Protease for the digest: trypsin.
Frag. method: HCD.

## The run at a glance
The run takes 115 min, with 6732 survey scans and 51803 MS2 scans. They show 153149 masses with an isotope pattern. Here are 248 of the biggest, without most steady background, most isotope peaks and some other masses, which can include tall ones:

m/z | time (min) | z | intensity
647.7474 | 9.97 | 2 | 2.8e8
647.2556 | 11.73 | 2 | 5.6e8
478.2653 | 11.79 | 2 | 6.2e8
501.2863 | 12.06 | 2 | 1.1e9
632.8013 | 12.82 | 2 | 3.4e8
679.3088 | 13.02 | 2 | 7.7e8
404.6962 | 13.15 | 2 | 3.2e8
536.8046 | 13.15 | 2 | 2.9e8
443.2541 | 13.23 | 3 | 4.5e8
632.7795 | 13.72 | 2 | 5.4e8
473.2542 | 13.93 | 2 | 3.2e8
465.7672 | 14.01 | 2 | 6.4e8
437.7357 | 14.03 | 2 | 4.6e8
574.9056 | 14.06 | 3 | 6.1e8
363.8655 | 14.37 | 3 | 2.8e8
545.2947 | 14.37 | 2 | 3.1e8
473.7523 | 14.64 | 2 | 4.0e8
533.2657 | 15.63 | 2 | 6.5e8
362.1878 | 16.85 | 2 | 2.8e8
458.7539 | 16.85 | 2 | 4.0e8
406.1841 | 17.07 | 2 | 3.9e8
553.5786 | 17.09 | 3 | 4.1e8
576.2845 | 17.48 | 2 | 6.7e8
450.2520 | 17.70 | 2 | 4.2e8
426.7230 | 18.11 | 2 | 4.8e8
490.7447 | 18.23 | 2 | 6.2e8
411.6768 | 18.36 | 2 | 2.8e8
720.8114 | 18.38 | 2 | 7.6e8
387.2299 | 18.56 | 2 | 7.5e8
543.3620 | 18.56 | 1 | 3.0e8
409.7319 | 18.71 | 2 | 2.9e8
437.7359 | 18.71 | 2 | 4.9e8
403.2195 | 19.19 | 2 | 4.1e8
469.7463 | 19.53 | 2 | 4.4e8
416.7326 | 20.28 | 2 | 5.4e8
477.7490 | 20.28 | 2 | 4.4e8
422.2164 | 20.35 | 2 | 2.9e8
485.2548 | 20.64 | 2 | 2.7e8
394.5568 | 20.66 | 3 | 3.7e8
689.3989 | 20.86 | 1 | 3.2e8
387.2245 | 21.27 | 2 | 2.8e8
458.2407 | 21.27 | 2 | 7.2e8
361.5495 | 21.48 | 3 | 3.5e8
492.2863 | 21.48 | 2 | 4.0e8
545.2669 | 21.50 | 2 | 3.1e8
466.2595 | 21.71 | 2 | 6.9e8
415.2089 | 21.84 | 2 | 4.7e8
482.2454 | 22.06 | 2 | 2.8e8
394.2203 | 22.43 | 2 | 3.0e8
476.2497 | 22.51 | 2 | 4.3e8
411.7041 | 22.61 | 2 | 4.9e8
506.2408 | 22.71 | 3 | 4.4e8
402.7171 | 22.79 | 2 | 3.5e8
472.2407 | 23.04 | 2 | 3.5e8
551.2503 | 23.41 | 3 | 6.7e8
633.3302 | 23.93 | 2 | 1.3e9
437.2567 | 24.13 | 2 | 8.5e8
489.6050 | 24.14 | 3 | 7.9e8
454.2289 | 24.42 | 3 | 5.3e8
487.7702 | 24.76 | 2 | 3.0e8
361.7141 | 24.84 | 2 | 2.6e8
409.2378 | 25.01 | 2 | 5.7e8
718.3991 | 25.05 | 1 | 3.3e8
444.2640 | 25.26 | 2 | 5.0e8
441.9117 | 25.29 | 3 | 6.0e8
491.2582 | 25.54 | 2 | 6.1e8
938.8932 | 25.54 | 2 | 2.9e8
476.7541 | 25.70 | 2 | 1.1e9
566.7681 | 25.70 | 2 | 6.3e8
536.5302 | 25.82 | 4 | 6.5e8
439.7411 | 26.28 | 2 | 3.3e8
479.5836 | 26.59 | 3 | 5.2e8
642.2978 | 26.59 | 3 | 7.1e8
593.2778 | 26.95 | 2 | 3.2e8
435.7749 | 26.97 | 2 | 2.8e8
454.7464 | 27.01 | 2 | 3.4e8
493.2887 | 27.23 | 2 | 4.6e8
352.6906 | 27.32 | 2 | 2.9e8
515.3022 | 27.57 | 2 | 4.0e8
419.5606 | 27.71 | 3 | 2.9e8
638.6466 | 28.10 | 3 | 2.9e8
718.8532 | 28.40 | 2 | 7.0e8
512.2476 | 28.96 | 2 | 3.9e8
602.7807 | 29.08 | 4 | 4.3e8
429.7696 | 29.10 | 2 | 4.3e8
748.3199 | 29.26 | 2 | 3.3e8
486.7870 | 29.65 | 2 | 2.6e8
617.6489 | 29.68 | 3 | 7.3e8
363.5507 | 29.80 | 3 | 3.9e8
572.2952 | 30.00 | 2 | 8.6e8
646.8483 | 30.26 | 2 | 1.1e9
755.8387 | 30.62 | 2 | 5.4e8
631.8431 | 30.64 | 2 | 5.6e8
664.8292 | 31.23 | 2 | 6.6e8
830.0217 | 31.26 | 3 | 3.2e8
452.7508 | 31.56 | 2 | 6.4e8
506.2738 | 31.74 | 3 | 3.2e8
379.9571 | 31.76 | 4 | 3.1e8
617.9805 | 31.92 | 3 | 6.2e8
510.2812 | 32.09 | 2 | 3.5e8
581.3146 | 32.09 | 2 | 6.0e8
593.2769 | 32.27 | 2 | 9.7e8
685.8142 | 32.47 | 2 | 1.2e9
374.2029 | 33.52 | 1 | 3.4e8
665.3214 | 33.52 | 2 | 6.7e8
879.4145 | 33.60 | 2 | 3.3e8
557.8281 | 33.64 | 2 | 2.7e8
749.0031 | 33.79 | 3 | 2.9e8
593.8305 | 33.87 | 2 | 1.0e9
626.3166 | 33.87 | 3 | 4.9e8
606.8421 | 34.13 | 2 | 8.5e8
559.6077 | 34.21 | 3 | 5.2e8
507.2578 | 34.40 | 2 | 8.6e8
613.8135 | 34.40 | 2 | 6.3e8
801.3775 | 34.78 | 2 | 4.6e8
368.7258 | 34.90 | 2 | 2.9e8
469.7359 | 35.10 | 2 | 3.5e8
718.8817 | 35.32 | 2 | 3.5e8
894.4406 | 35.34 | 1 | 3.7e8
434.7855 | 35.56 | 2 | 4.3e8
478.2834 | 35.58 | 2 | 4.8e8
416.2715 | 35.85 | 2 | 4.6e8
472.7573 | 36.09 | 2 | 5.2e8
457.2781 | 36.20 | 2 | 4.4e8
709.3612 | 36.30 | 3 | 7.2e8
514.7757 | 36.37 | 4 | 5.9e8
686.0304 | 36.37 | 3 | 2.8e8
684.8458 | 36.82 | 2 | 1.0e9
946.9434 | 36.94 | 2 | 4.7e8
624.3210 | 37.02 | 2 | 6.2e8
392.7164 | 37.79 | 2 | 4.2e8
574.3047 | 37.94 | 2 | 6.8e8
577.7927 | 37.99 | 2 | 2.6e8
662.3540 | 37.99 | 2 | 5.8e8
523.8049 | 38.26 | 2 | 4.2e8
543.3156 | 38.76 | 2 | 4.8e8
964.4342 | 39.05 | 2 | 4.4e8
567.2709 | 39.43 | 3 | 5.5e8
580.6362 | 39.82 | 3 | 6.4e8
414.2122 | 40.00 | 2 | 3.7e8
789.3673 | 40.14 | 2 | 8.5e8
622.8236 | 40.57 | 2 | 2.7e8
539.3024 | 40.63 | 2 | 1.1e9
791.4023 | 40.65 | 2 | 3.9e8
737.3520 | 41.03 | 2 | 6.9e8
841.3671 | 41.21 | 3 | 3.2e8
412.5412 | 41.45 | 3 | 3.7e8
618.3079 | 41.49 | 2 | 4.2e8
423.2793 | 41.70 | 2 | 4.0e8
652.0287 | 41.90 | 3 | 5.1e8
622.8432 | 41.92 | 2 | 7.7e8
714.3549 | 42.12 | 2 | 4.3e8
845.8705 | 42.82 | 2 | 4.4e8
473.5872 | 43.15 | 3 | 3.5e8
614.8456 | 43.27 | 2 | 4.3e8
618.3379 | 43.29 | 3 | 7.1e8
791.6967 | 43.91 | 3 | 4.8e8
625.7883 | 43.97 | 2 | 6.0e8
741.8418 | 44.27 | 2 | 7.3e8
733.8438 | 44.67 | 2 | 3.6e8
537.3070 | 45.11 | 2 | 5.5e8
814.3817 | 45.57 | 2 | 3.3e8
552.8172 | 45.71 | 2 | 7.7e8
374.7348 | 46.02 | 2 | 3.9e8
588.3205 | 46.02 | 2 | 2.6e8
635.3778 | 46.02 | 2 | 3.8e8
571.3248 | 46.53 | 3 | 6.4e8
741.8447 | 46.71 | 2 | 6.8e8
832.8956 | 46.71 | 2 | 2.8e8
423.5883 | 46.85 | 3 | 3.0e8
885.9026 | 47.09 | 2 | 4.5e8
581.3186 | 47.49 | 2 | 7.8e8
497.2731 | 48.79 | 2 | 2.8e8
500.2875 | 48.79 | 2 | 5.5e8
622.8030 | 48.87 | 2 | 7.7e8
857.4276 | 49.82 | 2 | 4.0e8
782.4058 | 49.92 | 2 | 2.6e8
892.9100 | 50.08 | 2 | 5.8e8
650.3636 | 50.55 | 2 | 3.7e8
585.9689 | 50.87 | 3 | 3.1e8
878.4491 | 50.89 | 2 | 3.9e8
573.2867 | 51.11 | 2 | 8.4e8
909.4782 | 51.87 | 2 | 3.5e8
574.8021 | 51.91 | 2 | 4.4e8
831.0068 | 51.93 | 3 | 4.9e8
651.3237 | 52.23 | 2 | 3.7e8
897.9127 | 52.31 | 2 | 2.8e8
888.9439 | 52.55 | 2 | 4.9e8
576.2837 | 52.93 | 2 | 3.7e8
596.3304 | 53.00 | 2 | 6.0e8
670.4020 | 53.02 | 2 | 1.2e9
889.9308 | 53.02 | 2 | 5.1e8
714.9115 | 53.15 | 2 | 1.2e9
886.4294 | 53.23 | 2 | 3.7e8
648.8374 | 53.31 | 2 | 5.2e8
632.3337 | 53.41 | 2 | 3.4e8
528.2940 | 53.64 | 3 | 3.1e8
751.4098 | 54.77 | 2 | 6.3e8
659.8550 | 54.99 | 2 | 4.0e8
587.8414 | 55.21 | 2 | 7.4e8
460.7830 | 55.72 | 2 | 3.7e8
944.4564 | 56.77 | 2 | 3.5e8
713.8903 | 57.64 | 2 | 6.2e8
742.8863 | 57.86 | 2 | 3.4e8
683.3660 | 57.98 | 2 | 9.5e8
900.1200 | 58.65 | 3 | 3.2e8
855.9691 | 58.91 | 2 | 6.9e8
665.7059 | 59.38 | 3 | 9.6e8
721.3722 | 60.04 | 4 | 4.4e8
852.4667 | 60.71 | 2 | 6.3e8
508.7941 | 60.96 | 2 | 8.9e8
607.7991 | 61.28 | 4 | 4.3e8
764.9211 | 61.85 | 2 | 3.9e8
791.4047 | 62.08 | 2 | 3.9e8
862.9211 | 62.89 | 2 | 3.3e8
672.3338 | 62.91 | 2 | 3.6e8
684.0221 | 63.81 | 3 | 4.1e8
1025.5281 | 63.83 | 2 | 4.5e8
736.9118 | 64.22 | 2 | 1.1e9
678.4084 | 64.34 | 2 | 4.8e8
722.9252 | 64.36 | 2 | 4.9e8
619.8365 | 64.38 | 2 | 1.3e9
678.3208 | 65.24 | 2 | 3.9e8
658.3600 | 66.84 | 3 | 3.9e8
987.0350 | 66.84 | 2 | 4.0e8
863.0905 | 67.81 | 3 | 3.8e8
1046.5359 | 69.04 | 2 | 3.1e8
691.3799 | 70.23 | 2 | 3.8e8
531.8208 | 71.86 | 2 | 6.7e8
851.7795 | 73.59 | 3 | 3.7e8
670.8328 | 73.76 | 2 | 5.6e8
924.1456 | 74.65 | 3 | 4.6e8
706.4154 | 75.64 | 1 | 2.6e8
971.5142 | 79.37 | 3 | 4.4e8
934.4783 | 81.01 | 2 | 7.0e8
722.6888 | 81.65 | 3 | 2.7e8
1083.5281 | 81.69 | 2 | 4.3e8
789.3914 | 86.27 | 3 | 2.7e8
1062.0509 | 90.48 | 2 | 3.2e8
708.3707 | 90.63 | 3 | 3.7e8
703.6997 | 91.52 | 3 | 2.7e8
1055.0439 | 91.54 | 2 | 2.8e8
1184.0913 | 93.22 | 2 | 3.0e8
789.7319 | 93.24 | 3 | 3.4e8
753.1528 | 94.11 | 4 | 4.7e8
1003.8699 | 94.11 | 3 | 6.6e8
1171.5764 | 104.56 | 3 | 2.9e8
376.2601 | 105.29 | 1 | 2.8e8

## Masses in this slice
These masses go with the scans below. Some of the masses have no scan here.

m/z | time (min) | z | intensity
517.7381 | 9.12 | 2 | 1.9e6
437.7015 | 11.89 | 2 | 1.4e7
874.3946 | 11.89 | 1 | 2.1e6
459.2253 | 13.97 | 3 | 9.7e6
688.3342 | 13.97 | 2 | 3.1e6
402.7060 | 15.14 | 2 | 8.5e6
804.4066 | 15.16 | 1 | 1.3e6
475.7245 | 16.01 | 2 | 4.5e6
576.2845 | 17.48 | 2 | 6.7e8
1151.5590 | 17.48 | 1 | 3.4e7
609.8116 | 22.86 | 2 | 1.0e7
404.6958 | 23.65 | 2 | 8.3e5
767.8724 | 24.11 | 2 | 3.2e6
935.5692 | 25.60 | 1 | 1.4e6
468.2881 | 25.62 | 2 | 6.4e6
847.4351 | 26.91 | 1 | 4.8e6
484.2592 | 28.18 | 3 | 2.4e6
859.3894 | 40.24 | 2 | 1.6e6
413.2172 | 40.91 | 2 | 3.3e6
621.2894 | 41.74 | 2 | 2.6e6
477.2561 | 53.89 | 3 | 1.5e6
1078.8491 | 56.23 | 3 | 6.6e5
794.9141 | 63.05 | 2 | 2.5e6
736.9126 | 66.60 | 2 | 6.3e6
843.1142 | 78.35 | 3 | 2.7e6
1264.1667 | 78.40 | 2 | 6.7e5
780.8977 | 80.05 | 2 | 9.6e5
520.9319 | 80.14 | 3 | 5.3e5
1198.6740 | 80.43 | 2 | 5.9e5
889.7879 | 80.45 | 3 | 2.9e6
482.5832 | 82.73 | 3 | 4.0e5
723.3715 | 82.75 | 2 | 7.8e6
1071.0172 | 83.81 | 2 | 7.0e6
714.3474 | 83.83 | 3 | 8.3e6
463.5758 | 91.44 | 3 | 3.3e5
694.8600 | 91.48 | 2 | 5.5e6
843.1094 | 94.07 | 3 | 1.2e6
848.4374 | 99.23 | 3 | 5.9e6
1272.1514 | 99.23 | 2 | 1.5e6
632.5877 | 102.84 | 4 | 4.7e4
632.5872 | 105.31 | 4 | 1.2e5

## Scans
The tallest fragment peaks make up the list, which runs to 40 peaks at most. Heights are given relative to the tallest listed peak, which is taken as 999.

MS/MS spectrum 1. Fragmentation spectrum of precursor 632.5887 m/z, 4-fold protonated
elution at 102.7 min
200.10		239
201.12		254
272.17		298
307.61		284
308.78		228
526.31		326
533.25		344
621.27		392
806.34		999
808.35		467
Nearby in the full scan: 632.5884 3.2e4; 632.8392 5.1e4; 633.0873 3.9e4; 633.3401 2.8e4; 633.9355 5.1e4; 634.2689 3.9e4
Fragment matches: 272.17 is y2 | 533.25 is y4 | 806.34 is y7 | 200.10 is b2 | 526.31 is b5 | 201.12 is internal-TV
Plausible peptides:
1) AQVQVVAGTNTVLEVLVGESTC(+57.02)PR (60%)

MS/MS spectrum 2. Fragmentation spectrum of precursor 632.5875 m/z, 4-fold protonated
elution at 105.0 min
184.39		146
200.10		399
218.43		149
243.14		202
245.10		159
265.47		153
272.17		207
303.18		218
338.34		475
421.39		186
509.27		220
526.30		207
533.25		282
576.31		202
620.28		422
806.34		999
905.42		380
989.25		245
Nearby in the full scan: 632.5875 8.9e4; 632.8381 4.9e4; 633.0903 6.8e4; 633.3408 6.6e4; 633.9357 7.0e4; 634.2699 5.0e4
Fragment matches: 272.17 is y2 | 533.25 is y4 | 620.28 is y5 | 806.34 is y7 | 905.42 is y8 | 200.10 is b2 | 526.30 is b5 | 509.27 is b5-NH3
Plausible peptides:
1) AQVQVVAGTNTVLEVLVGESTC(+57.02)PR (90%)

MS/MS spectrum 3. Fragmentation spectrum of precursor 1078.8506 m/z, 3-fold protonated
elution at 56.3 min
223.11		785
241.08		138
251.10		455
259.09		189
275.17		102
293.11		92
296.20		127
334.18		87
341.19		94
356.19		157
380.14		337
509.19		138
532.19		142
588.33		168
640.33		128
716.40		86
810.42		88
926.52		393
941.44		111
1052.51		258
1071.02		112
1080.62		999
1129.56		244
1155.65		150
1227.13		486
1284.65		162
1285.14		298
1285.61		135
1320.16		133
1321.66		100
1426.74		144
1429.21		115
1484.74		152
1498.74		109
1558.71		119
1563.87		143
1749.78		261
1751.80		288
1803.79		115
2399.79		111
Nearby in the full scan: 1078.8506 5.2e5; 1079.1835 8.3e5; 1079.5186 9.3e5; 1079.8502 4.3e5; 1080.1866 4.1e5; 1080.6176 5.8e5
Fragment matches: 275.17 is y2 | 588.33 is y5 | 716.40 is y6 | 926.52 is y8 | 1155.65 is y10 | 1563.87 is y14 | 1227.13 is y22^2+ | 1284.65 is y23^2+ | 1320.16 is y24^2+ | 251.10 is b2 | 380.14 is b3 | 509.19 is b4 | 1071.02 is y19-NH3^2+ | 223.11 is a2 | 241.08 is internal-EE-H2O | 259.09 is internal-EE | 293.11 is internal-YE | 296.20 is internal-PVV | 334.18 is internal-VAY | 1285.14 is y23^2+ 13C
Plausible peptides:
1) SYEESADPVVAYC(+57.02)AEHTAVQTPLQAELQK (90%)

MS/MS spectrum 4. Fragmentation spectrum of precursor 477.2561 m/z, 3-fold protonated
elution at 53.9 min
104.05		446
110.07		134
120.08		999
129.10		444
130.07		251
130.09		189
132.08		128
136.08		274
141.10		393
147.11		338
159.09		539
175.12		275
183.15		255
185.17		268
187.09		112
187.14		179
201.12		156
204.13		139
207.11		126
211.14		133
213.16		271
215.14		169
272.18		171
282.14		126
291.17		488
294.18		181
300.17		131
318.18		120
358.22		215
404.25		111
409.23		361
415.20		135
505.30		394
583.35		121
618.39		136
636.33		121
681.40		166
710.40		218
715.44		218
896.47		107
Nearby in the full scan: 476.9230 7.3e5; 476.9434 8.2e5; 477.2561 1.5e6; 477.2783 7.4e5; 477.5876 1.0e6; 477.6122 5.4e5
Fragment matches: 147.11 is y1 | 204.13 is y2 | 291.17 is y3 | 681.40 is y6 | 129.10 is y1-H2O | 130.09 is y1-NH3 | 120.08 is immonium F | 136.08 is immonium Y
Plausible peptides:
1) FLKC(+57.02)AEKYVSGK (80%)

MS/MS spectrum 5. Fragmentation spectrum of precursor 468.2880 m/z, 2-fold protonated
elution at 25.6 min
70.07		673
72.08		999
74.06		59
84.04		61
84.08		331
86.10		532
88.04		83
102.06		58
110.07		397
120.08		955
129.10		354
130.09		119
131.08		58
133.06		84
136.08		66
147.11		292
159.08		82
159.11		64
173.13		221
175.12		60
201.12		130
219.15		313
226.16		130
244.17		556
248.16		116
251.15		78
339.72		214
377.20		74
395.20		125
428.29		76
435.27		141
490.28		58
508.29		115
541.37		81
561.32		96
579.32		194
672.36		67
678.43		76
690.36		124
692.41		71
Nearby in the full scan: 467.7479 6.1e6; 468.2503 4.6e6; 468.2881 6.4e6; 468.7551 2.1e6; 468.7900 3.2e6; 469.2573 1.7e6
Fragment matches: 147.11 is y1 | 244.17 is y2 | 428.29 is y4 | 541.37 is y5 | 678.43 is y6 | 339.72 is y6^2+ | 159.08 is b2 | 395.20 is b4 | 508.29 is b5 | 579.32 is b6 | 692.41 is b7 | 129.10 is y1-H2O | 130.09 is y1-NH3 | 226.16 is y2-H2O | 561.32 is b6-H2O | 131.08 is a2 | 251.15 is internal-HI | 435.27 is internal-HIAL | 70.07 is immonium P | 72.08 is immonium V | 84.08 is immonium K-NH3 | 86.10 is immonium L/I | 110.07 is immonium H
Plausible peptides:
1) ASVHIALPK (99%)

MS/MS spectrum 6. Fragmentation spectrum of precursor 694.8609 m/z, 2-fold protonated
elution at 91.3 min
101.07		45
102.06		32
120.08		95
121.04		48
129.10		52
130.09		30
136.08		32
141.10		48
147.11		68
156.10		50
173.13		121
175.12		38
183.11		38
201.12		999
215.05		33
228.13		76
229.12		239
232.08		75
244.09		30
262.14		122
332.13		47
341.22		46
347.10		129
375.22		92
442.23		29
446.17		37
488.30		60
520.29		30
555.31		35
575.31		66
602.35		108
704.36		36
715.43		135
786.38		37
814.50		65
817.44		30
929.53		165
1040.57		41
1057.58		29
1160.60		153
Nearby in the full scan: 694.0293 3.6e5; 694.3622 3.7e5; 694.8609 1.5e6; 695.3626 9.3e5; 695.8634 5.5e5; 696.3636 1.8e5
Fragment matches: 147.11 is y1 | 262.14 is y2 | 375.22 is y3 | 488.30 is y4 | 602.35 is y5 | 715.43 is y6 | 814.50 is y7 | 929.53 is y8 | 1057.58 is y9 | 1160.60 is y10 | 229.12 is b2 | 332.13 is b3 | 129.10 is y1-H2O | 130.09 is y1-NH3 | 1040.57 is y9-NH3 | 520.29 is y9-H2O^2+ | 201.12 is a2 | 228.13 is internal-LN | 232.08 is internal-CQ | 244.09 is internal-QD | 341.22 is internal-LNL | 347.10 is internal-CQD | 442.23 is internal-DVLN | 446.17 is internal-CQDV | 101.07 is immonium Q
Plausible peptides:
1) DICQDVLNLLDK (99%)

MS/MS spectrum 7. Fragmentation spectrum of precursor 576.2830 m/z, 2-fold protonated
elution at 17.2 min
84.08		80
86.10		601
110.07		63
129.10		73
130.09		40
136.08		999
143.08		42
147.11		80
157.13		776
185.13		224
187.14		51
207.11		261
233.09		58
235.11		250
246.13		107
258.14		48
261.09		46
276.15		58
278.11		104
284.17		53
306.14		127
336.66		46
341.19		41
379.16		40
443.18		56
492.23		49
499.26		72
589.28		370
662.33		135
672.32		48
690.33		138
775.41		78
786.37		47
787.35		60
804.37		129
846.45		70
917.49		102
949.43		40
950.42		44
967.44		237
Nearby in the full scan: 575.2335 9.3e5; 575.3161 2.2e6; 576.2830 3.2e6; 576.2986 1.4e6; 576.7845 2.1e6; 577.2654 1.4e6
Fragment matches: 147.11 is y1 | 276.15 is y2 | 492.23 is y4 | 589.28 is y5 | 690.33 is y6 | 804.37 is y7 | 967.44 is y8 | 185.13 is b2 | 129.10 is y1-H2O | 130.09 is y1-NH3 | 258.14 is y2-H2O | 672.32 is y6-H2O | 336.66 is y6-H2O^2+ | 786.37 is y7-H2O | 787.35 is y7-NH3 | 949.43 is y8-H2O | 950.42 is y8-NH3 | 157.13 is a2 | 278.11 is internal-YN | 379.16 is internal-YNT | 443.18 is internal-PSEE | 84.08 is immonium K-NH3 | 86.10 is immonium L/I | 136.08 is immonium Y
Plausible peptides:
1) AIYNTPSEEK (99%)

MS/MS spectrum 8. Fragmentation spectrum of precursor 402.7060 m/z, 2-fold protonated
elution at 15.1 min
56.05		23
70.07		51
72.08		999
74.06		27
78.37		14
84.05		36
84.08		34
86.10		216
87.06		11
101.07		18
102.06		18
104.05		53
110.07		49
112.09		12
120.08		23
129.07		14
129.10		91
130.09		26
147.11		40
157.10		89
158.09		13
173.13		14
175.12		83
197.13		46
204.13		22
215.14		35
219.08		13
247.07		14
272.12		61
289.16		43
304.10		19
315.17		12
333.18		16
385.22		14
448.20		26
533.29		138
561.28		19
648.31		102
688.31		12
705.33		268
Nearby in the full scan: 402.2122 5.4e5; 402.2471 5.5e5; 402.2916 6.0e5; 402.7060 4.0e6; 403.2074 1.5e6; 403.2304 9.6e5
Fragment matches: 175.12 is y1 | 289.16 is y2 | 533.29 is y4 | 648.31 is y5 | 705.33 is y6 | 157.10 is b2 | 272.12 is b3 | 158.09 is y1-NH3 | 385.22 is y3-NH3 | 688.31 is y6-NH3 | 129.10 is a2 | 219.08 is internal-DM-CO | 247.07 is internal-DM | 304.10 is internal-GDM | 72.08 is immonium V | 86.10 is immonium L/I | 87.06 is immonium N | 104.05 is immonium M | 112.09 is immonium R-NH3
Plausible peptides:
1) VGDMINR (99%)

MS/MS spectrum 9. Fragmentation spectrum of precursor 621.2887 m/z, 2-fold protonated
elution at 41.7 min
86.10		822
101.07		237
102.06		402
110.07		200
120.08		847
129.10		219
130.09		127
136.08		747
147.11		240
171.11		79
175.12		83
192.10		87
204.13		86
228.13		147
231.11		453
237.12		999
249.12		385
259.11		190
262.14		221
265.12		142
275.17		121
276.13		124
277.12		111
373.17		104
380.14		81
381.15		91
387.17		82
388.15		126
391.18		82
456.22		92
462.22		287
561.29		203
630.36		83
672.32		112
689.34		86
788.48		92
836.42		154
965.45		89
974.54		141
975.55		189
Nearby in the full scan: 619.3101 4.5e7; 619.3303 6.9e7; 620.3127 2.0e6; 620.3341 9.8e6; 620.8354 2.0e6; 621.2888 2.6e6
Fragment matches: 147.11 is y1 | 262.14 is y2 | 391.18 is y3 | 462.22 is y4 | 561.29 is y5 | 689.34 is y6 | 836.42 is y7 | 965.45 is y8 | 277.12 is b2 | 129.10 is y1-H2O | 130.09 is y1-NH3 | 373.17 is y3-H2O | 672.32 is y6-NH3 | 259.11 is b2-H2O | 388.15 is b3-H2O | 102.06 is a1 | 249.12 is a2 | 171.11 is internal-VA | 228.13 is internal-QV | 276.13 is internal-FQ | 101.07 is immonium Q | 120.08 is immonium F
Plausible peptides:
1) EFEFQVAEDK (99%)

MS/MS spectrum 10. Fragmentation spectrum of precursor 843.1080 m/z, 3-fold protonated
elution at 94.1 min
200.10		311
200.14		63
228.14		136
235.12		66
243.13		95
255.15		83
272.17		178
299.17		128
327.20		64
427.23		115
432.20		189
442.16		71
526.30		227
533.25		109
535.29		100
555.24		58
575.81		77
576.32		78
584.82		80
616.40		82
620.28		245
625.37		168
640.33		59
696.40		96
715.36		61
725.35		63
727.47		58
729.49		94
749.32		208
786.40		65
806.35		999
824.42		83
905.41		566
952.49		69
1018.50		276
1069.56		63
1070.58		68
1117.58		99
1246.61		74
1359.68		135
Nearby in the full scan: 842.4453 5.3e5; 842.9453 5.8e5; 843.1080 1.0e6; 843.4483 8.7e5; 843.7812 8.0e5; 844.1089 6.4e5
Same neutral mass as scan 2, in a different charge state, but 11 min earlier. The peaks in common include scan 2's b2, b5, y2, y4, y5, y7 and y8.
Fragment matches: 272.17 is y2 | 432.20 is y3 | 533.25 is y4 | 620.28 is y5 | 749.32 is y6 | 806.35 is y7 | 905.41 is y8 | 1018.50 is y9 | 1117.58 is y10 | 1246.61 is y11 | 200.10 is b2 | 299.17 is b3 | 427.23 is b4 | 526.30 is b5 | 625.37 is b6 | 696.40 is b7 | 1069.56 is b11 | 255.15 is y2-NH3 | 200.14 is internal-QV-CO | 228.14 is internal-QV | 243.13 is internal-LE | 327.20 is internal-VQV
Plausible peptides:
1) AQVQVVAGTNTVLEVLVGESTC(+57.02)PR (90%)

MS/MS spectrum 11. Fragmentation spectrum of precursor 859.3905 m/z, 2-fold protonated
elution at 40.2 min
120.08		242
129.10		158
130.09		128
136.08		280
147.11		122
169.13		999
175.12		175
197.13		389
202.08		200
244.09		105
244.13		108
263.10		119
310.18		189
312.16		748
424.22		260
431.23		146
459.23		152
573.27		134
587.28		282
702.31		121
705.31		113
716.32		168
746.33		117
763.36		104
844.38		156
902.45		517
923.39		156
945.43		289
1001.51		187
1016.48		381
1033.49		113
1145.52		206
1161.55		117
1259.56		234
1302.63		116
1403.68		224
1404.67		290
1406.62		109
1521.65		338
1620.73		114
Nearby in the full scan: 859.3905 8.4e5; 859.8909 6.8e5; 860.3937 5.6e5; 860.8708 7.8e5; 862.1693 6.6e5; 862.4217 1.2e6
Fragment matches: 147.11 is y1 | 310.18 is y2 | 424.22 is y3 | 587.28 is y4 | 716.32 is y5 | 844.38 is y6 | 945.43 is y7 | 1016.48 is y8 | 1145.52 is y9 | 1259.56 is y10 | 1406.62 is y11 | 1521.65 is y12 | 1620.73 is y13 | 197.13 is b2 | 312.16 is b3 | 459.23 is b4 | 573.27 is b5 | 702.31 is b6 | 129.10 is y1-H2O | 130.09 is y1-NH3 | 169.13 is a2 | 431.23 is a4 | 244.09 is internal-NE | 263.10 is internal-DF | 120.08 is immonium F | 136.08 is immonium Y
Plausible peptides:
1) PVDFNEATQEYNYK (99%)

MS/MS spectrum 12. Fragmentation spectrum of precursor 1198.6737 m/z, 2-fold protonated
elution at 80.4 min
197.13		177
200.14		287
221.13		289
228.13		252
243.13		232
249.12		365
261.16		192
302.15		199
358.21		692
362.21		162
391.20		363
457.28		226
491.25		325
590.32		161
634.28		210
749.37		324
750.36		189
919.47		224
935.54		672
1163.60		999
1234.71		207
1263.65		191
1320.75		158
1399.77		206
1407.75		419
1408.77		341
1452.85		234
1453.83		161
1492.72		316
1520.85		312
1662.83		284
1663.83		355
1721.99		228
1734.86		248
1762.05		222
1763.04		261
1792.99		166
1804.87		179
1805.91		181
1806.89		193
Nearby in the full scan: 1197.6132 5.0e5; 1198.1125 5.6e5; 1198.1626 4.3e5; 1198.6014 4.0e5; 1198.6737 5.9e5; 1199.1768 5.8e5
Fragment matches: 261.16 is y2 | 358.21 is y3 | 457.28 is y4 | 1452.85 is y14 | 1762.05 is y17 | 228.13 is b2 | 391.20 is b3 | 634.28 is b5 | 200.14 is a2 | 1763.04 is y17 13C
Plausible peptides:
1) NLYNEPVIATVDGLNLIVVPNK selected as M+1 (90%)

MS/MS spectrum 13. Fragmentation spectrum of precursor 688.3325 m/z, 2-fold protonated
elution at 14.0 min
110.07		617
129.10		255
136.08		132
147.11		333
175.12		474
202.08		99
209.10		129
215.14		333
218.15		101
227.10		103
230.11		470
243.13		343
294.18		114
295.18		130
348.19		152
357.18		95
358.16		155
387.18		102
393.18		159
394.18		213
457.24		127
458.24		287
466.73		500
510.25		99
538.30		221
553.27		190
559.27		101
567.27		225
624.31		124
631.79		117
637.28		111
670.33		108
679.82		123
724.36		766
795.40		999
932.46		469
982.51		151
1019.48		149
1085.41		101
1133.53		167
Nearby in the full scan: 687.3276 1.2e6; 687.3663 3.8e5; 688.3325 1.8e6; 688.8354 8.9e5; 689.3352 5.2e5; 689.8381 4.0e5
Fragment matches: 175.12 is y1 | 538.30 is y4 | 724.36 is y6 | 795.40 is y7 | 932.46 is y8 | 466.73 is y8^2+ | 1019.48 is y9 | 510.25 is y9^2+ | 1133.53 is y10 | 567.27 is y10^2+ | 631.79 is y11^2+ | 243.13 is b2 | 357.18 is b3 | 215.14 is a2 | 679.82 is p-NH3^2+ | 202.08 is internal-NS | 209.10 is internal-HA | 110.07 is immonium H | 136.08 is immonium Y
Plausible peptides:
1) LENSHAGEYTVR (99%)

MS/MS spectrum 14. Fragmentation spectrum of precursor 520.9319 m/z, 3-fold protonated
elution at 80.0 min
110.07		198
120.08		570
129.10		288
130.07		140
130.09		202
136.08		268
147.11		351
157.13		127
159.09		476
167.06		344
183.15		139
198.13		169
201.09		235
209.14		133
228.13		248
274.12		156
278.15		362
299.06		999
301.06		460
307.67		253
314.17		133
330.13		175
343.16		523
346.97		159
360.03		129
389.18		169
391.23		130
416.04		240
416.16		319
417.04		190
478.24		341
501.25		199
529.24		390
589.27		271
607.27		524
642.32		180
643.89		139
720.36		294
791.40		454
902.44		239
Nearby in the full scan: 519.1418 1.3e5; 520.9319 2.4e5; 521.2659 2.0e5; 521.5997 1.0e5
Fragment matches: 147.11 is y1 | 278.15 is y2 | 478.24 is y4 | 607.27 is y5 | 720.36 is y6 | 791.40 is y7 | 228.13 is b2 | 343.16 is b3 | 529.24 is b4 | 642.32 is b5 | 129.10 is y1-H2O | 130.09 is y1-NH3 | 389.18 is y3-H2O | 589.27 is y5-H2O | 902.44 is y8-NH3 | 501.25 is a4 | 201.09 is internal-EA | 330.13 is internal-EAE | 416.16 is internal-NDW | 159.09 is immonium W
Plausible peptides:
1) INDWLQALEAEMK (99%)

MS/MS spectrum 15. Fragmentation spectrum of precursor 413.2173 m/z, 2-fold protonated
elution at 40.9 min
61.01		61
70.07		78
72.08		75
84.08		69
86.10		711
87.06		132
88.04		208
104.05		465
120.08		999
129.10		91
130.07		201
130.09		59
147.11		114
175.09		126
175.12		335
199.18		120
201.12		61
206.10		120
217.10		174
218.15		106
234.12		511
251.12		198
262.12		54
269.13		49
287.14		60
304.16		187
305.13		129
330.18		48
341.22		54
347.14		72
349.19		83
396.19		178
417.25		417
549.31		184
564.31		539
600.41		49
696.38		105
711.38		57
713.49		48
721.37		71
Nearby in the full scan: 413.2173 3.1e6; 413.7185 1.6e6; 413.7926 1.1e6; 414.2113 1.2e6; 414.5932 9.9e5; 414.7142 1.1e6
Fragment matches: 147.11 is y1 | 417.25 is y4 | 564.31 is y5 | 711.38 is y6 | 262.12 is b2 | 129.10 is y1-H2O | 130.09 is y1-NH3 | 87.06 is a1 | 234.12 is a2 | 84.08 is immonium K-NH3 | 120.08 is immonium F
Plausible peptides:
1) NFFAAQK (90%)

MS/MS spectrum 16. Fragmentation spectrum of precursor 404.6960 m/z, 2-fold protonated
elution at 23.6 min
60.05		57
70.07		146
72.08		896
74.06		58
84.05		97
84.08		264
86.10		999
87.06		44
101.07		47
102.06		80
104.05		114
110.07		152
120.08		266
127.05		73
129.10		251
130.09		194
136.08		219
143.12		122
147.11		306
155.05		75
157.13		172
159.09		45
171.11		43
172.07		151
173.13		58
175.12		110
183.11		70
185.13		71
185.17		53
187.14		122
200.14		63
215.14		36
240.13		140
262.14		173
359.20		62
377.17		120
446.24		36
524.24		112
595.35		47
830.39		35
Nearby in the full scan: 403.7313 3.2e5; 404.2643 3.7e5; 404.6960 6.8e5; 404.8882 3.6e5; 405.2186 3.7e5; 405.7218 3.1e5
Fragment matches: 147.11 is y1 | 262.14 is y2 | 377.17 is y3 | 524.24 is y4 | 172.07 is b2 | 129.10 is y1-H2O | 130.09 is y1-NH3 | 155.05 is b2-NH3 | 84.08 is immonium K-NH3 | 86.10 is immonium L/I | 87.06 is immonium N | 120.08 is immonium F
Plausible peptides:
1) GNIFDDK (99%)

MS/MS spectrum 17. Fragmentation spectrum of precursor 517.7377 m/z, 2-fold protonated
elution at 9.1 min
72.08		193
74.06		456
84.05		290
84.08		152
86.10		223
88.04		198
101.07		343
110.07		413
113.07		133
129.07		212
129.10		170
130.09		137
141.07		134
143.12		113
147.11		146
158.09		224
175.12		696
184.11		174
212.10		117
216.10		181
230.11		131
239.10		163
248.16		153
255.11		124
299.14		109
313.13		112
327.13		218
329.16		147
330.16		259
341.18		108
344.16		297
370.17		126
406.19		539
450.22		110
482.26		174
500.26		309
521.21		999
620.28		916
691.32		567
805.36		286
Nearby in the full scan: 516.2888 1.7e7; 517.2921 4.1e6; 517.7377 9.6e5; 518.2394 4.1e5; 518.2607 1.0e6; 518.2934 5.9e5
Fragment matches: 175.12 is y1 | 406.19 is y3 | 521.21 is y4 | 620.28 is y5 | 691.32 is y6 | 805.36 is y7 | 129.07 is b2 | 230.11 is b3 | 344.16 is b4 | 158.09 is y1-NH3 | 212.10 is b3-H2O | 327.13 is b4-NH3 | 101.07 is a2 | 216.10 is internal-TN | 72.08 is immonium V | 74.06 is immonium T | 88.04 is immonium D
Plausible peptides:
1) AGTNAVDC(+57.02)AR (99%)

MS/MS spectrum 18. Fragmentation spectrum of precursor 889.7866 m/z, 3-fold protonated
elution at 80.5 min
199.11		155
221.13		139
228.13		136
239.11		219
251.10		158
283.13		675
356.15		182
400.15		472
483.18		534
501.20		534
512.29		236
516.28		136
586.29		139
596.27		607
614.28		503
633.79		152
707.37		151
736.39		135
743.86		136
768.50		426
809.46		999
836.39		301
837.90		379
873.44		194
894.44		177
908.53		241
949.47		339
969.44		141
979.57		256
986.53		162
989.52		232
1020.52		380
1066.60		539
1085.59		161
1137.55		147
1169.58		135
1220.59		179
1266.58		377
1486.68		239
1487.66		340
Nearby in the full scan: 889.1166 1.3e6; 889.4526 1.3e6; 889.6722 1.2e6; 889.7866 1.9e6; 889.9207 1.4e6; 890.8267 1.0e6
Fragment matches: 512.29 is y4 | 809.46 is y7 | 908.53 is y8 | 979.57 is y9 | 1066.60 is y10 | 228.13 is b2 | 836.39 is b8 | 949.47 is b9 | 1020.52 is b10 | 1266.58 is b12 | 633.79 is b12^2+ | 1486.68 is b14 | 516.28 is internal-PTVFA
Plausible peptides:
1) INVDHAGELAMDYGISAVPTVFAFK selected as M+2 (90%)

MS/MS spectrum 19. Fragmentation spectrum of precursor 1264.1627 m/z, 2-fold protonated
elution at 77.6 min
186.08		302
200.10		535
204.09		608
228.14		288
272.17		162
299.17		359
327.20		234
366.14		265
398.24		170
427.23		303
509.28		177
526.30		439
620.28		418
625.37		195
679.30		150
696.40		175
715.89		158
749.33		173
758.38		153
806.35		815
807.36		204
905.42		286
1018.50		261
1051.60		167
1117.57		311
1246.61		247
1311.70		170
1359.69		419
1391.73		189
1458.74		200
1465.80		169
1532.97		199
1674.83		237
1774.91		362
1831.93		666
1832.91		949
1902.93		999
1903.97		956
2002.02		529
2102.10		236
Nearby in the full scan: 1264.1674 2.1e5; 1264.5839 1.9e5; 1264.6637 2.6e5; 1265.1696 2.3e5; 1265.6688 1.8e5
The same neutral mass as scan 10, in a different charge state, but 16 min earlier. Recurring here: scan 10's y2, y5, y6, y7, y8, y9, y10 and y11.
Fragment matches: 272.17 is y2 | 620.28 is y5 | 749.33 is y6 | 806.35 is y7 | 905.42 is y8 | 1018.50 is y9 | 1117.57 is y10 | 1246.61 is y11 | 1359.69 is y12 | 1458.74 is y13 | 1774.91 is y16 | 1831.93 is y17 | 1902.93 is y18 | 2002.02 is y19 | 200.10 is b2 | 299.17 is b3 | 427.23 is b4 | 526.30 is b5 | 625.37 is b6 | 696.40 is b7 | 509.28 is b5-NH3 | 228.14 is internal-QV | 327.20 is internal-VQV | 398.24 is internal-QVVA
Plausible peptides:
1) AQVQVVAGTNTVLEVLVGESTC(+57.02)PR (99%)

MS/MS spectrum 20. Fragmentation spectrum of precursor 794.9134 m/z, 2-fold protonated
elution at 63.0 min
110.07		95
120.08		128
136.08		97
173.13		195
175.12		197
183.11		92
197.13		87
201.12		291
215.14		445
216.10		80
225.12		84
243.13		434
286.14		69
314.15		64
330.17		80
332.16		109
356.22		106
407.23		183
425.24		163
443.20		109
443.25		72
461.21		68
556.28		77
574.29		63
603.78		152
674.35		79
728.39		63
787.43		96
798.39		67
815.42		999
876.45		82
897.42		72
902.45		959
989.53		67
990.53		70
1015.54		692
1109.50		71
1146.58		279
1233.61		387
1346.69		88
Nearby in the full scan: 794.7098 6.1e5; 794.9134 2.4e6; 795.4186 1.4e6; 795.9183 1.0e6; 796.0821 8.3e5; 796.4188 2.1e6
Fragment matches: 175.12 is y1 | 815.42 is y7 | 902.45 is y8 | 1015.54 is y9 | 1146.58 is y10 | 1233.61 is y11 | 1346.69 is y12 | 243.13 is b2 | 356.22 is b3 | 443.25 is b4 | 574.29 is b5 | 798.39 is y7-NH3 | 225.12 is b2-H2O | 425.24 is b4-H2O | 556.28 is b5-H2O | 215.14 is a2 | 173.13 is internal-LS-CO | 183.11 is internal-LS-H2O | 201.12 is internal-LS | 314.15 is internal-LSM-H2O | 332.16 is internal-LSM
Plausible peptides:
1) ELLSMLSPANMQVR (99%)

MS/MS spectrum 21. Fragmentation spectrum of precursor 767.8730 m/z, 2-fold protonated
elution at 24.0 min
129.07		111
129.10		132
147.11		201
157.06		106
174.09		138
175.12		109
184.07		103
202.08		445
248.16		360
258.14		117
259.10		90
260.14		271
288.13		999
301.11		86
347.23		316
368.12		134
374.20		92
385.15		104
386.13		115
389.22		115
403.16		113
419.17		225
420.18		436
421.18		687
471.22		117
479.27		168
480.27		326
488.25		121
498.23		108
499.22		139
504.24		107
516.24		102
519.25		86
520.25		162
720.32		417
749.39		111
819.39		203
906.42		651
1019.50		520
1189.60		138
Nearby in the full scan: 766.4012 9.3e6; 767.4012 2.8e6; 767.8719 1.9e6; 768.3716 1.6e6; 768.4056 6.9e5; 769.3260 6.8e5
Fragment matches: 147.11 is y1 | 389.22 is y3 | 504.24 is y4 | 720.32 is y6 | 819.39 is y7 | 906.42 is y8 | 1019.50 is y9 | 1189.60 is y11 | 202.08 is b2 | 259.10 is b3 | 403.16 is b5 | 516.24 is b6 | 129.10 is y1-H2O | 258.14 is y2-NH3 | 184.07 is b2-H2O | 385.15 is b5-H2O | 386.13 is b5-NH3 | 498.23 is b6-H2O | 499.22 is b6-NH3 | 174.09 is a2 | 488.25 is a6
Plausible peptides:
1) NSGSGIISVSEDNQK (99%)

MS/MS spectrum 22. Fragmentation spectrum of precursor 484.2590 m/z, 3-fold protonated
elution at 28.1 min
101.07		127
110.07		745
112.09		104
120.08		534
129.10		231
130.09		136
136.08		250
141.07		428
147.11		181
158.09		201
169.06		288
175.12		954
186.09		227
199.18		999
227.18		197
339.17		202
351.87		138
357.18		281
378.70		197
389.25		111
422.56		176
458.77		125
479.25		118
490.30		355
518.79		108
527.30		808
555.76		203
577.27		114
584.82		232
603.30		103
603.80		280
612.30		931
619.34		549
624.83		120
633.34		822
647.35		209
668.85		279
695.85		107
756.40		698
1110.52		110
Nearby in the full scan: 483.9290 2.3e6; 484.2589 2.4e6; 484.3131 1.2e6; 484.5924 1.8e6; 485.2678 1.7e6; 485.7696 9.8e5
Fragment matches: 175.12 is y1 | 647.35 is y5 | 458.77 is y7^2+ | 527.30 is y8^2+ | 584.82 is y9^2+ | 633.34 is y10^2+ | 422.56 is y10^3+ | 186.09 is b2 | 518.79 is y8-NH3^2+ | 624.83 is y10-NH3^2+ | 169.06 is b2-NH3 | 158.09 is a2 | 110.07 is immonium H | 112.09 is immonium R-NH3 | 120.08 is immonium F
Plausible peptides:
1) ANPDHLRPIFDR (99%)

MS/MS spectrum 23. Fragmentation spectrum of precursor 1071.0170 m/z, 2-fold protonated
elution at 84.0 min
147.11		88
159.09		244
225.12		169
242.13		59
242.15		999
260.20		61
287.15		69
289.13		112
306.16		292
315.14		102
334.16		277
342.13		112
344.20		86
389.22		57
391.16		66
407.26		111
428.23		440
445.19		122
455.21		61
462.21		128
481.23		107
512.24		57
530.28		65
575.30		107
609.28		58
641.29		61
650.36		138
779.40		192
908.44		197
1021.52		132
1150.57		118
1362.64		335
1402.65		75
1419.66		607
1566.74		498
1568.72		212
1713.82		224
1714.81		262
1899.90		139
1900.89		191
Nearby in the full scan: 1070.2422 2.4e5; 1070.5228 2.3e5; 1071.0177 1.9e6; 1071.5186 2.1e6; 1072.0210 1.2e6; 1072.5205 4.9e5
Fragment matches: 147.11 is y1 | 260.20 is y2 | 407.26 is y3 | 650.36 is y5 | 908.44 is y7 | 1021.52 is y8 | 1150.57 is y9 | 1419.66 is y12 | 1566.74 is y13 | 1713.82 is y14 | 242.15 is b2 | 428.23 is b3 | 575.30 is b4 | 779.40 is b6 | 1362.64 is b11 | 225.12 is b2-NH3 | 287.15 is internal-QW-CO | 306.16 is internal-WF-CO | 315.14 is internal-QW | 334.16 is internal-WF | 342.13 is internal-PDE | 391.16 is internal-NEF | 455.21 is internal-PDEL | 462.21 is internal-QWF | 481.23 is internal-WFF | 609.28 is internal-QWFF | 159.09 is immonium W | 1714.81 is y14 13C
Plausible peptides:
1) IQWFFGPDELEENEFLK (99%)

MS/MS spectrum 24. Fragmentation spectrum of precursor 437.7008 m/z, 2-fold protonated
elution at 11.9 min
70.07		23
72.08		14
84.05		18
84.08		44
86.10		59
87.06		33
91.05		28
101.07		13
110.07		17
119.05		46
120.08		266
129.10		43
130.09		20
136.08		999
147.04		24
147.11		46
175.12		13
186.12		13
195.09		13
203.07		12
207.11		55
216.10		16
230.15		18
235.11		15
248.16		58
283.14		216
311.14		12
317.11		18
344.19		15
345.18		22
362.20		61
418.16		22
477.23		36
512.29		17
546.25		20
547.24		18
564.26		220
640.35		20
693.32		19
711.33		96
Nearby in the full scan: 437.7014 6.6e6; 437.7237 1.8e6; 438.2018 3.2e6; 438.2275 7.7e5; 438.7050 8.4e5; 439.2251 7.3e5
Fragment matches: 147.11 is y1 | 248.16 is y2 | 362.20 is y3 | 477.23 is y4 | 564.26 is y5 | 711.33 is y6 | 311.14 is b2 | 129.10 is y1-H2O | 130.09 is y1-NH3 | 230.15 is y2-H2O | 344.19 is y3-H2O | 345.18 is y3-NH3 | 546.25 is y5-H2O | 547.24 is y5-NH3 | 693.32 is y6-H2O | 283.14 is a2 | 203.07 is internal-SD | 207.11 is internal-FS-CO | 216.10 is internal-NT | 235.11 is internal-FS | 317.11 is internal-SDN | 418.16 is internal-SDNT | 84.08 is immonium K-NH3 | 87.06 is immonium N | 120.08 is immonium F | 136.08 is immonium Y
Plausible peptides:
1) YFSDNTK (99%)

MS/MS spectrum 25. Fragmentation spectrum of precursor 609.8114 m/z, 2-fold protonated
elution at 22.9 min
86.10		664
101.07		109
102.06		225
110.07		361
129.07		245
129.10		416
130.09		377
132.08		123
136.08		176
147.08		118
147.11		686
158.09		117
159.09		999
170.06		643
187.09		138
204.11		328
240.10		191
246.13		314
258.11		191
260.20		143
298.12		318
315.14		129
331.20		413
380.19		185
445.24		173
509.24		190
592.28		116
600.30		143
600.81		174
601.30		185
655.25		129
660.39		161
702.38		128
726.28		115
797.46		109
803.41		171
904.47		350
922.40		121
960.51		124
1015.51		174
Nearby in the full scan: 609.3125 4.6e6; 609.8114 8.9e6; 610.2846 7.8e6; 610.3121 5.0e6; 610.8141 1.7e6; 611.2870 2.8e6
Fragment matches: 147.11 is y1 | 331.20 is y3 | 445.24 is y4 | 702.38 is y7 | 904.47 is y9 | 315.14 is b2 | 129.10 is y1-H2O | 130.09 is y1-NH3 | 1015.51 is y10-NH3 | 298.12 is b2-NH3 | 600.81 is p-H2O^2+ | 601.30 is p-NH3^2+ | 86.10 is immonium L/I | 101.07 is immonium Q | 159.09 is immonium W
Plausible peptides:
1) WQTTGSINPSK (99%)

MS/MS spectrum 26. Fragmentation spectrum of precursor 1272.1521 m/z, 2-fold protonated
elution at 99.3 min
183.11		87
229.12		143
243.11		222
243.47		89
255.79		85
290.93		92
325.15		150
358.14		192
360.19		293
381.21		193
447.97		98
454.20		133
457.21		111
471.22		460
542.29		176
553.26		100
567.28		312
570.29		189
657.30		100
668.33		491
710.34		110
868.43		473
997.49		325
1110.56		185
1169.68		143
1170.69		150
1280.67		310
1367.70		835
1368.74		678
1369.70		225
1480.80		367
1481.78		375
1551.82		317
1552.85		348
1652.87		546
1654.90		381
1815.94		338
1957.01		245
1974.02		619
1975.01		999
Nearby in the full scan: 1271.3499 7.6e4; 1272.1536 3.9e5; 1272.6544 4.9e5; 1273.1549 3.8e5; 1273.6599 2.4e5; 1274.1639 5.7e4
Fragment matches: 381.21 is y3 | 567.28 is y5 | 668.33 is y6 | 868.43 is y8 | 997.49 is y9 | 1110.56 is y10 | 1280.67 is y12 | 1367.70 is y13 | 1480.80 is y14 | 1551.82 is y15 | 1652.87 is y16 | 1815.94 is y17 | 1974.02 is y19 | 229.12 is b2 | 471.22 is b4 | 570.29 is b5 | 1957.01 is y19-NH3 | 325.15 is b3-H2O | 454.20 is b4-NH3 | 553.26 is b5-NH3 | 710.34 is b7-H2O | 542.29 is a5 | 243.11 is internal-NQ | 358.14 is internal-DNQ | 457.21 is internal-DNQV | 1975.01 is y19 13C
Plausible peptides:
1) LDNQVGTYTAISGLLESLTGESFK (99%)

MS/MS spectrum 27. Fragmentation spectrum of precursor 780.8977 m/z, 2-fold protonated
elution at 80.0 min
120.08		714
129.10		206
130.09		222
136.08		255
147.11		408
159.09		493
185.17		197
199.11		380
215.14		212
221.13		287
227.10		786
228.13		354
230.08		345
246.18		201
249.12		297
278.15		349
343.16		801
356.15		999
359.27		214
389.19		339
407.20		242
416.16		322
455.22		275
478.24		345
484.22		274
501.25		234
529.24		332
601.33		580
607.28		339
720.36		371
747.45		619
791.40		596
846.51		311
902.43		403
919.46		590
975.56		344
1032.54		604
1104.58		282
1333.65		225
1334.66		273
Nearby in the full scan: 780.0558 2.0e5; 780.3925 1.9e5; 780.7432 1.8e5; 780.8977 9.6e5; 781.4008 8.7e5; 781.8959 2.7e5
The same neutral mass as scan 14, at another charge and at about the same time. Recurring here: that scan's b3, b4, y1, y2, y4, y5, y6 and y7.
Fragment matches: 147.11 is y1 | 278.15 is y2 | 407.20 is y3 | 478.24 is y4 | 607.28 is y5 | 720.36 is y6 | 791.40 is y7 | 919.46 is y8 | 1032.54 is y9 | 1333.65 is y11 | 228.13 is b2 | 343.16 is b3 | 529.24 is b4 | 129.10 is y1-H2O | 130.09 is y1-NH3 | 389.19 is y3-H2O | 902.43 is y8-NH3 | 501.25 is a4 | 230.08 is internal-ND | 416.16 is internal-NDW | 159.09 is immonium W | 1334.66 is y11 13C
Plausible peptides:
1) INDWLQALEAEMK (90%)

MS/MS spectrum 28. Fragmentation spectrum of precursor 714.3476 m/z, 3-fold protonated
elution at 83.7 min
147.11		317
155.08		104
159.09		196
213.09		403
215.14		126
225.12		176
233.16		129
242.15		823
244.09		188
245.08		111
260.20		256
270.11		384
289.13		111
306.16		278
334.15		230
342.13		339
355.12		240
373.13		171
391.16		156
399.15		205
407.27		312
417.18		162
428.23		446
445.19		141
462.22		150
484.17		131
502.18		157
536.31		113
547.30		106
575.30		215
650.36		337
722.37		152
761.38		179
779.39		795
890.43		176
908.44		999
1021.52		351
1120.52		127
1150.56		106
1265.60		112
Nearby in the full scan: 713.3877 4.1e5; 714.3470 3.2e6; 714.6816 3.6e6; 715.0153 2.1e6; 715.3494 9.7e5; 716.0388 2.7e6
The same neutral mass as scan 23, at another charge and at about the same time. The peaks in common include scan 23's b6, y1, y2, y3, y5, y7, y8 and y9.
Fragment matches: 147.11 is y1 | 260.20 is y2 | 407.27 is y3 | 536.31 is y4 | 650.36 is y5 | 908.44 is y7 | 1021.52 is y8 | 1150.56 is y9 | 1265.60 is y10 | 242.15 is b2 | 428.23 is b3 | 575.30 is b4 | 722.37 is b5 | 779.39 is b6 | 1120.52 is b9 | 890.43 is y7-H2O | 225.12 is b2-NH3 | 761.38 is b6-H2O | 547.30 is a4 | 155.08 is internal-GP | 213.09 is internal-PD | 244.09 is internal-EN | 245.08 is internal-DE | 270.11 is internal-GPD | 306.16 is internal-WF-CO | 334.15 is internal-WF | 342.13 is internal-PDE | 355.12 is internal-EEN-H2O | 373.13 is internal-EEN | 391.16 is internal-NEF | 399.15 is internal-GPDE | 417.18 is internal-FGPD | 462.22 is internal-QWF | 159.09 is immonium W
Plausible peptides:
1) IQWFFGPDELEENEFLK (99%)

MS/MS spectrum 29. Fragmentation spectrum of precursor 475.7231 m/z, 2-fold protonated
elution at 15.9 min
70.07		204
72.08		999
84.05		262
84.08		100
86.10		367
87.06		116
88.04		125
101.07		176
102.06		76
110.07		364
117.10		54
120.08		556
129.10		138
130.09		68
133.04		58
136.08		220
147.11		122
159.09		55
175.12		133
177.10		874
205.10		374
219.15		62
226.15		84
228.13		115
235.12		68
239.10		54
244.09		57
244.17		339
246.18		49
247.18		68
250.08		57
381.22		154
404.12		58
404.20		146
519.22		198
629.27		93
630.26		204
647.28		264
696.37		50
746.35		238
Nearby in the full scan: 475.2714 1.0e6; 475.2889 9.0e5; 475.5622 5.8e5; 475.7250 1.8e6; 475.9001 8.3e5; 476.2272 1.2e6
Fragment matches: 147.11 is y1 | 244.17 is y2 | 404.20 is y3 | 519.22 is y4 | 647.28 is y5 | 746.35 is y6 | 205.10 is b2 | 129.10 is y1-H2O | 130.09 is y1-NH3 | 226.15 is y2-H2O | 629.27 is y5-H2O | 630.26 is y5-NH3 | 177.10 is a2 | 228.13 is internal-VQ | 244.09 is internal-QD | 404.12 is internal-QDC(+57.02) | 70.07 is immonium P | 72.08 is immonium V | 84.05 is immonium Q-NH3 | 84.08 is immonium K-NH3 | 88.04 is immonium D | 101.07 is immonium Q | 120.08 is immonium F | 133.04 is immonium C(cam)
Plausible peptides:
1) GFVQDC(+57.02)PK (99%)

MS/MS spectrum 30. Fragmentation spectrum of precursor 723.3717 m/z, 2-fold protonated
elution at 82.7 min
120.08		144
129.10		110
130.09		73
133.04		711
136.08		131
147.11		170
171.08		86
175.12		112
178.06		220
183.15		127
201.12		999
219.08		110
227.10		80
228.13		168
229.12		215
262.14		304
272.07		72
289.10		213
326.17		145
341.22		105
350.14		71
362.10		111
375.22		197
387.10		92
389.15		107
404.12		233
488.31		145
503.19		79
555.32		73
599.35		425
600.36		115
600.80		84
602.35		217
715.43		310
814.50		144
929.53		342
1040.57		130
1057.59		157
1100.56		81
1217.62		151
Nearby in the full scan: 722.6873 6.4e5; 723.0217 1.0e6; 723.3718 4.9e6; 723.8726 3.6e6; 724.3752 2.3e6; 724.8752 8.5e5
Against scan 6, this peptide measures about 57.02 Da heavier. Shared peaks include scan 6's y2, y3, y4, y5, y6, y7, y8 and y9. Shifted by that mass: that scan's b3 to 389.15, y10 to 1217.62.
Fragment matches: 147.11 is y1 | 262.14 is y2 | 375.22 is y3 | 488.31 is y4 | 602.35 is y5 | 715.43 is y6 | 814.50 is y7 | 929.53 is y8 | 1057.59 is y9 | 1217.62 is y10 | 229.12 is b2 | 389.15 is b3 | 129.10 is y1-H2O | 130.09 is y1-NH3 | 1040.57 is y9-NH3 | 600.80 is y10-NH3^2+ | 201.12 is a2 | 228.13 is internal-LN | 289.10 is internal-C(+57.02)Q | 341.22 is internal-LNL | 404.12 is internal-C(+57.02)QD | 503.19 is internal-C(+57.02)QDV | 133.04 is immonium C(cam)
Plausible peptides:
1) DIC(+57.02)QDVLNLLDK (99%)

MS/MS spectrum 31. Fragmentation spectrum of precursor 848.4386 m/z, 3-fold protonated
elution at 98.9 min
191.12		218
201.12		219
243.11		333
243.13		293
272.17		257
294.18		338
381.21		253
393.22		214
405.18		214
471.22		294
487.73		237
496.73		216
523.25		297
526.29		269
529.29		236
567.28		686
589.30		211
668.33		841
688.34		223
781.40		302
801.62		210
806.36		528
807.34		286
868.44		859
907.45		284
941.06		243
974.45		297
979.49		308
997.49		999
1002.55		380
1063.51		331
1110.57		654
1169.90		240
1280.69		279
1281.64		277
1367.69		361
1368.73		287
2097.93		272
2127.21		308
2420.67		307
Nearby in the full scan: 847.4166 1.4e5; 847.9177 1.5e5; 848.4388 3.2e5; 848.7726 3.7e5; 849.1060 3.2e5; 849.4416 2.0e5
The same neutral mass as scan 26, at another charge and at about the same time. Shared peaks include that scan's y3, y5, y6, y8, y9, y10, y12 and y13.
Fragment matches: 294.18 is y2 | 381.21 is y3 | 567.28 is y5 | 668.33 is y6 | 781.40 is y7 | 868.44 is y8 | 997.49 is y9 | 1110.57 is y10 | 1280.69 is y12 | 1367.69 is y13 | 471.22 is b4 | 1063.51 is b10 | 979.49 is y9-H2O | 974.45 is b9-H2O | 201.12 is a2 | 243.11 is internal-NQ | 243.13 is internal-LE
Plausible peptides:
1) LDNQVGTYTAISGLLESLTGESFK (99%)

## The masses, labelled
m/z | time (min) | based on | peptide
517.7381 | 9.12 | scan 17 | AGTNAVDC(+57.02)AR
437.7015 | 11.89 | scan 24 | YFSDNTK
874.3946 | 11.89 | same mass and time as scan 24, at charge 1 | YFSDNTK
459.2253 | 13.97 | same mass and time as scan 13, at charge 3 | LENSHAGEYTVR
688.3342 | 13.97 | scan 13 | LENSHAGEYTVR
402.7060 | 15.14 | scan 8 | VGDMINR
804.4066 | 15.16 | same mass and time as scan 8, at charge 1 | VGDMINR
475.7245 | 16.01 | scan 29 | GFVQDC(+57.02)PK
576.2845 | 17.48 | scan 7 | AIYNTPSEEK
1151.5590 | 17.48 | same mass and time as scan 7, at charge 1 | AIYNTPSEEK
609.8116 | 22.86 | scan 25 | WQTTGSINPSK
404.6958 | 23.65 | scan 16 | GNIFDDK
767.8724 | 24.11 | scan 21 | NSGSGIISVSEDNQK
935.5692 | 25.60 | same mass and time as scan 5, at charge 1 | ASVHIALPK
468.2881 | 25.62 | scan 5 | ASVHIALPK
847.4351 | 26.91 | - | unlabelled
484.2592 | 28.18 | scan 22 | ANPDHLRPIFDR
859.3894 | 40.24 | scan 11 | PVDFNEATQEYNYK
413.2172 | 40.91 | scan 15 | NFFAAQK
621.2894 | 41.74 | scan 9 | EFEFQVAEDK
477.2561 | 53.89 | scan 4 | FLKC(+57.02)AEKYVSGK (uncertain)
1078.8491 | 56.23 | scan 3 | SYEESADPVVAYC(+57.02)AEHTAVQTPLQAELQK
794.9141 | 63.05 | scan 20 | ELLSMLSPANMQVR
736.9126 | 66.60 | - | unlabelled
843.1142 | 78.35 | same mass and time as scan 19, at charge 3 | AQVQVVAGTNTVLEVLVGESTC(+57.02)PR
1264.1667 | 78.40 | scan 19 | AQVQVVAGTNTVLEVLVGESTC(+57.02)PR
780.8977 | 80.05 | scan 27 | INDWLQALEAEMK
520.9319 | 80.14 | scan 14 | INDWLQALEAEMK
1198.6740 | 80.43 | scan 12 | NLYNEPVIATVDGLNLIVVPNK selected as M+1
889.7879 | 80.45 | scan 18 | INVDHAGELAMDYGISAVPTVFAFK selected as M+2
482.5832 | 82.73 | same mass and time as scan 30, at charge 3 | DIC(+57.02)QDVLNLLDK
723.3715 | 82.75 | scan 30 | DIC(+57.02)QDVLNLLDK
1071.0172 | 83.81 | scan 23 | IQWFFGPDELEENEFLK
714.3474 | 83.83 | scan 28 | IQWFFGPDELEENEFLK
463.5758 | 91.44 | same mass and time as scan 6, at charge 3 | DICQDVLNLLDK
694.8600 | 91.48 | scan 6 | DICQDVLNLLDK
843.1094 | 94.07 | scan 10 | AQVQVVAGTNTVLEVLVGESTC(+57.02)PR
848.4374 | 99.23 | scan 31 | LDNQVGTYTAISGLLESLTGESFK
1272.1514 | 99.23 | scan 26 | LDNQVGTYTAISGLLESLTGESFK
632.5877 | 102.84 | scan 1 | AQVQVVAGTNTVLEVLVGESTC(+57.02)PR (uncertain)
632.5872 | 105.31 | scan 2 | AQVQVVAGTNTVLEVLVGESTC(+57.02)PR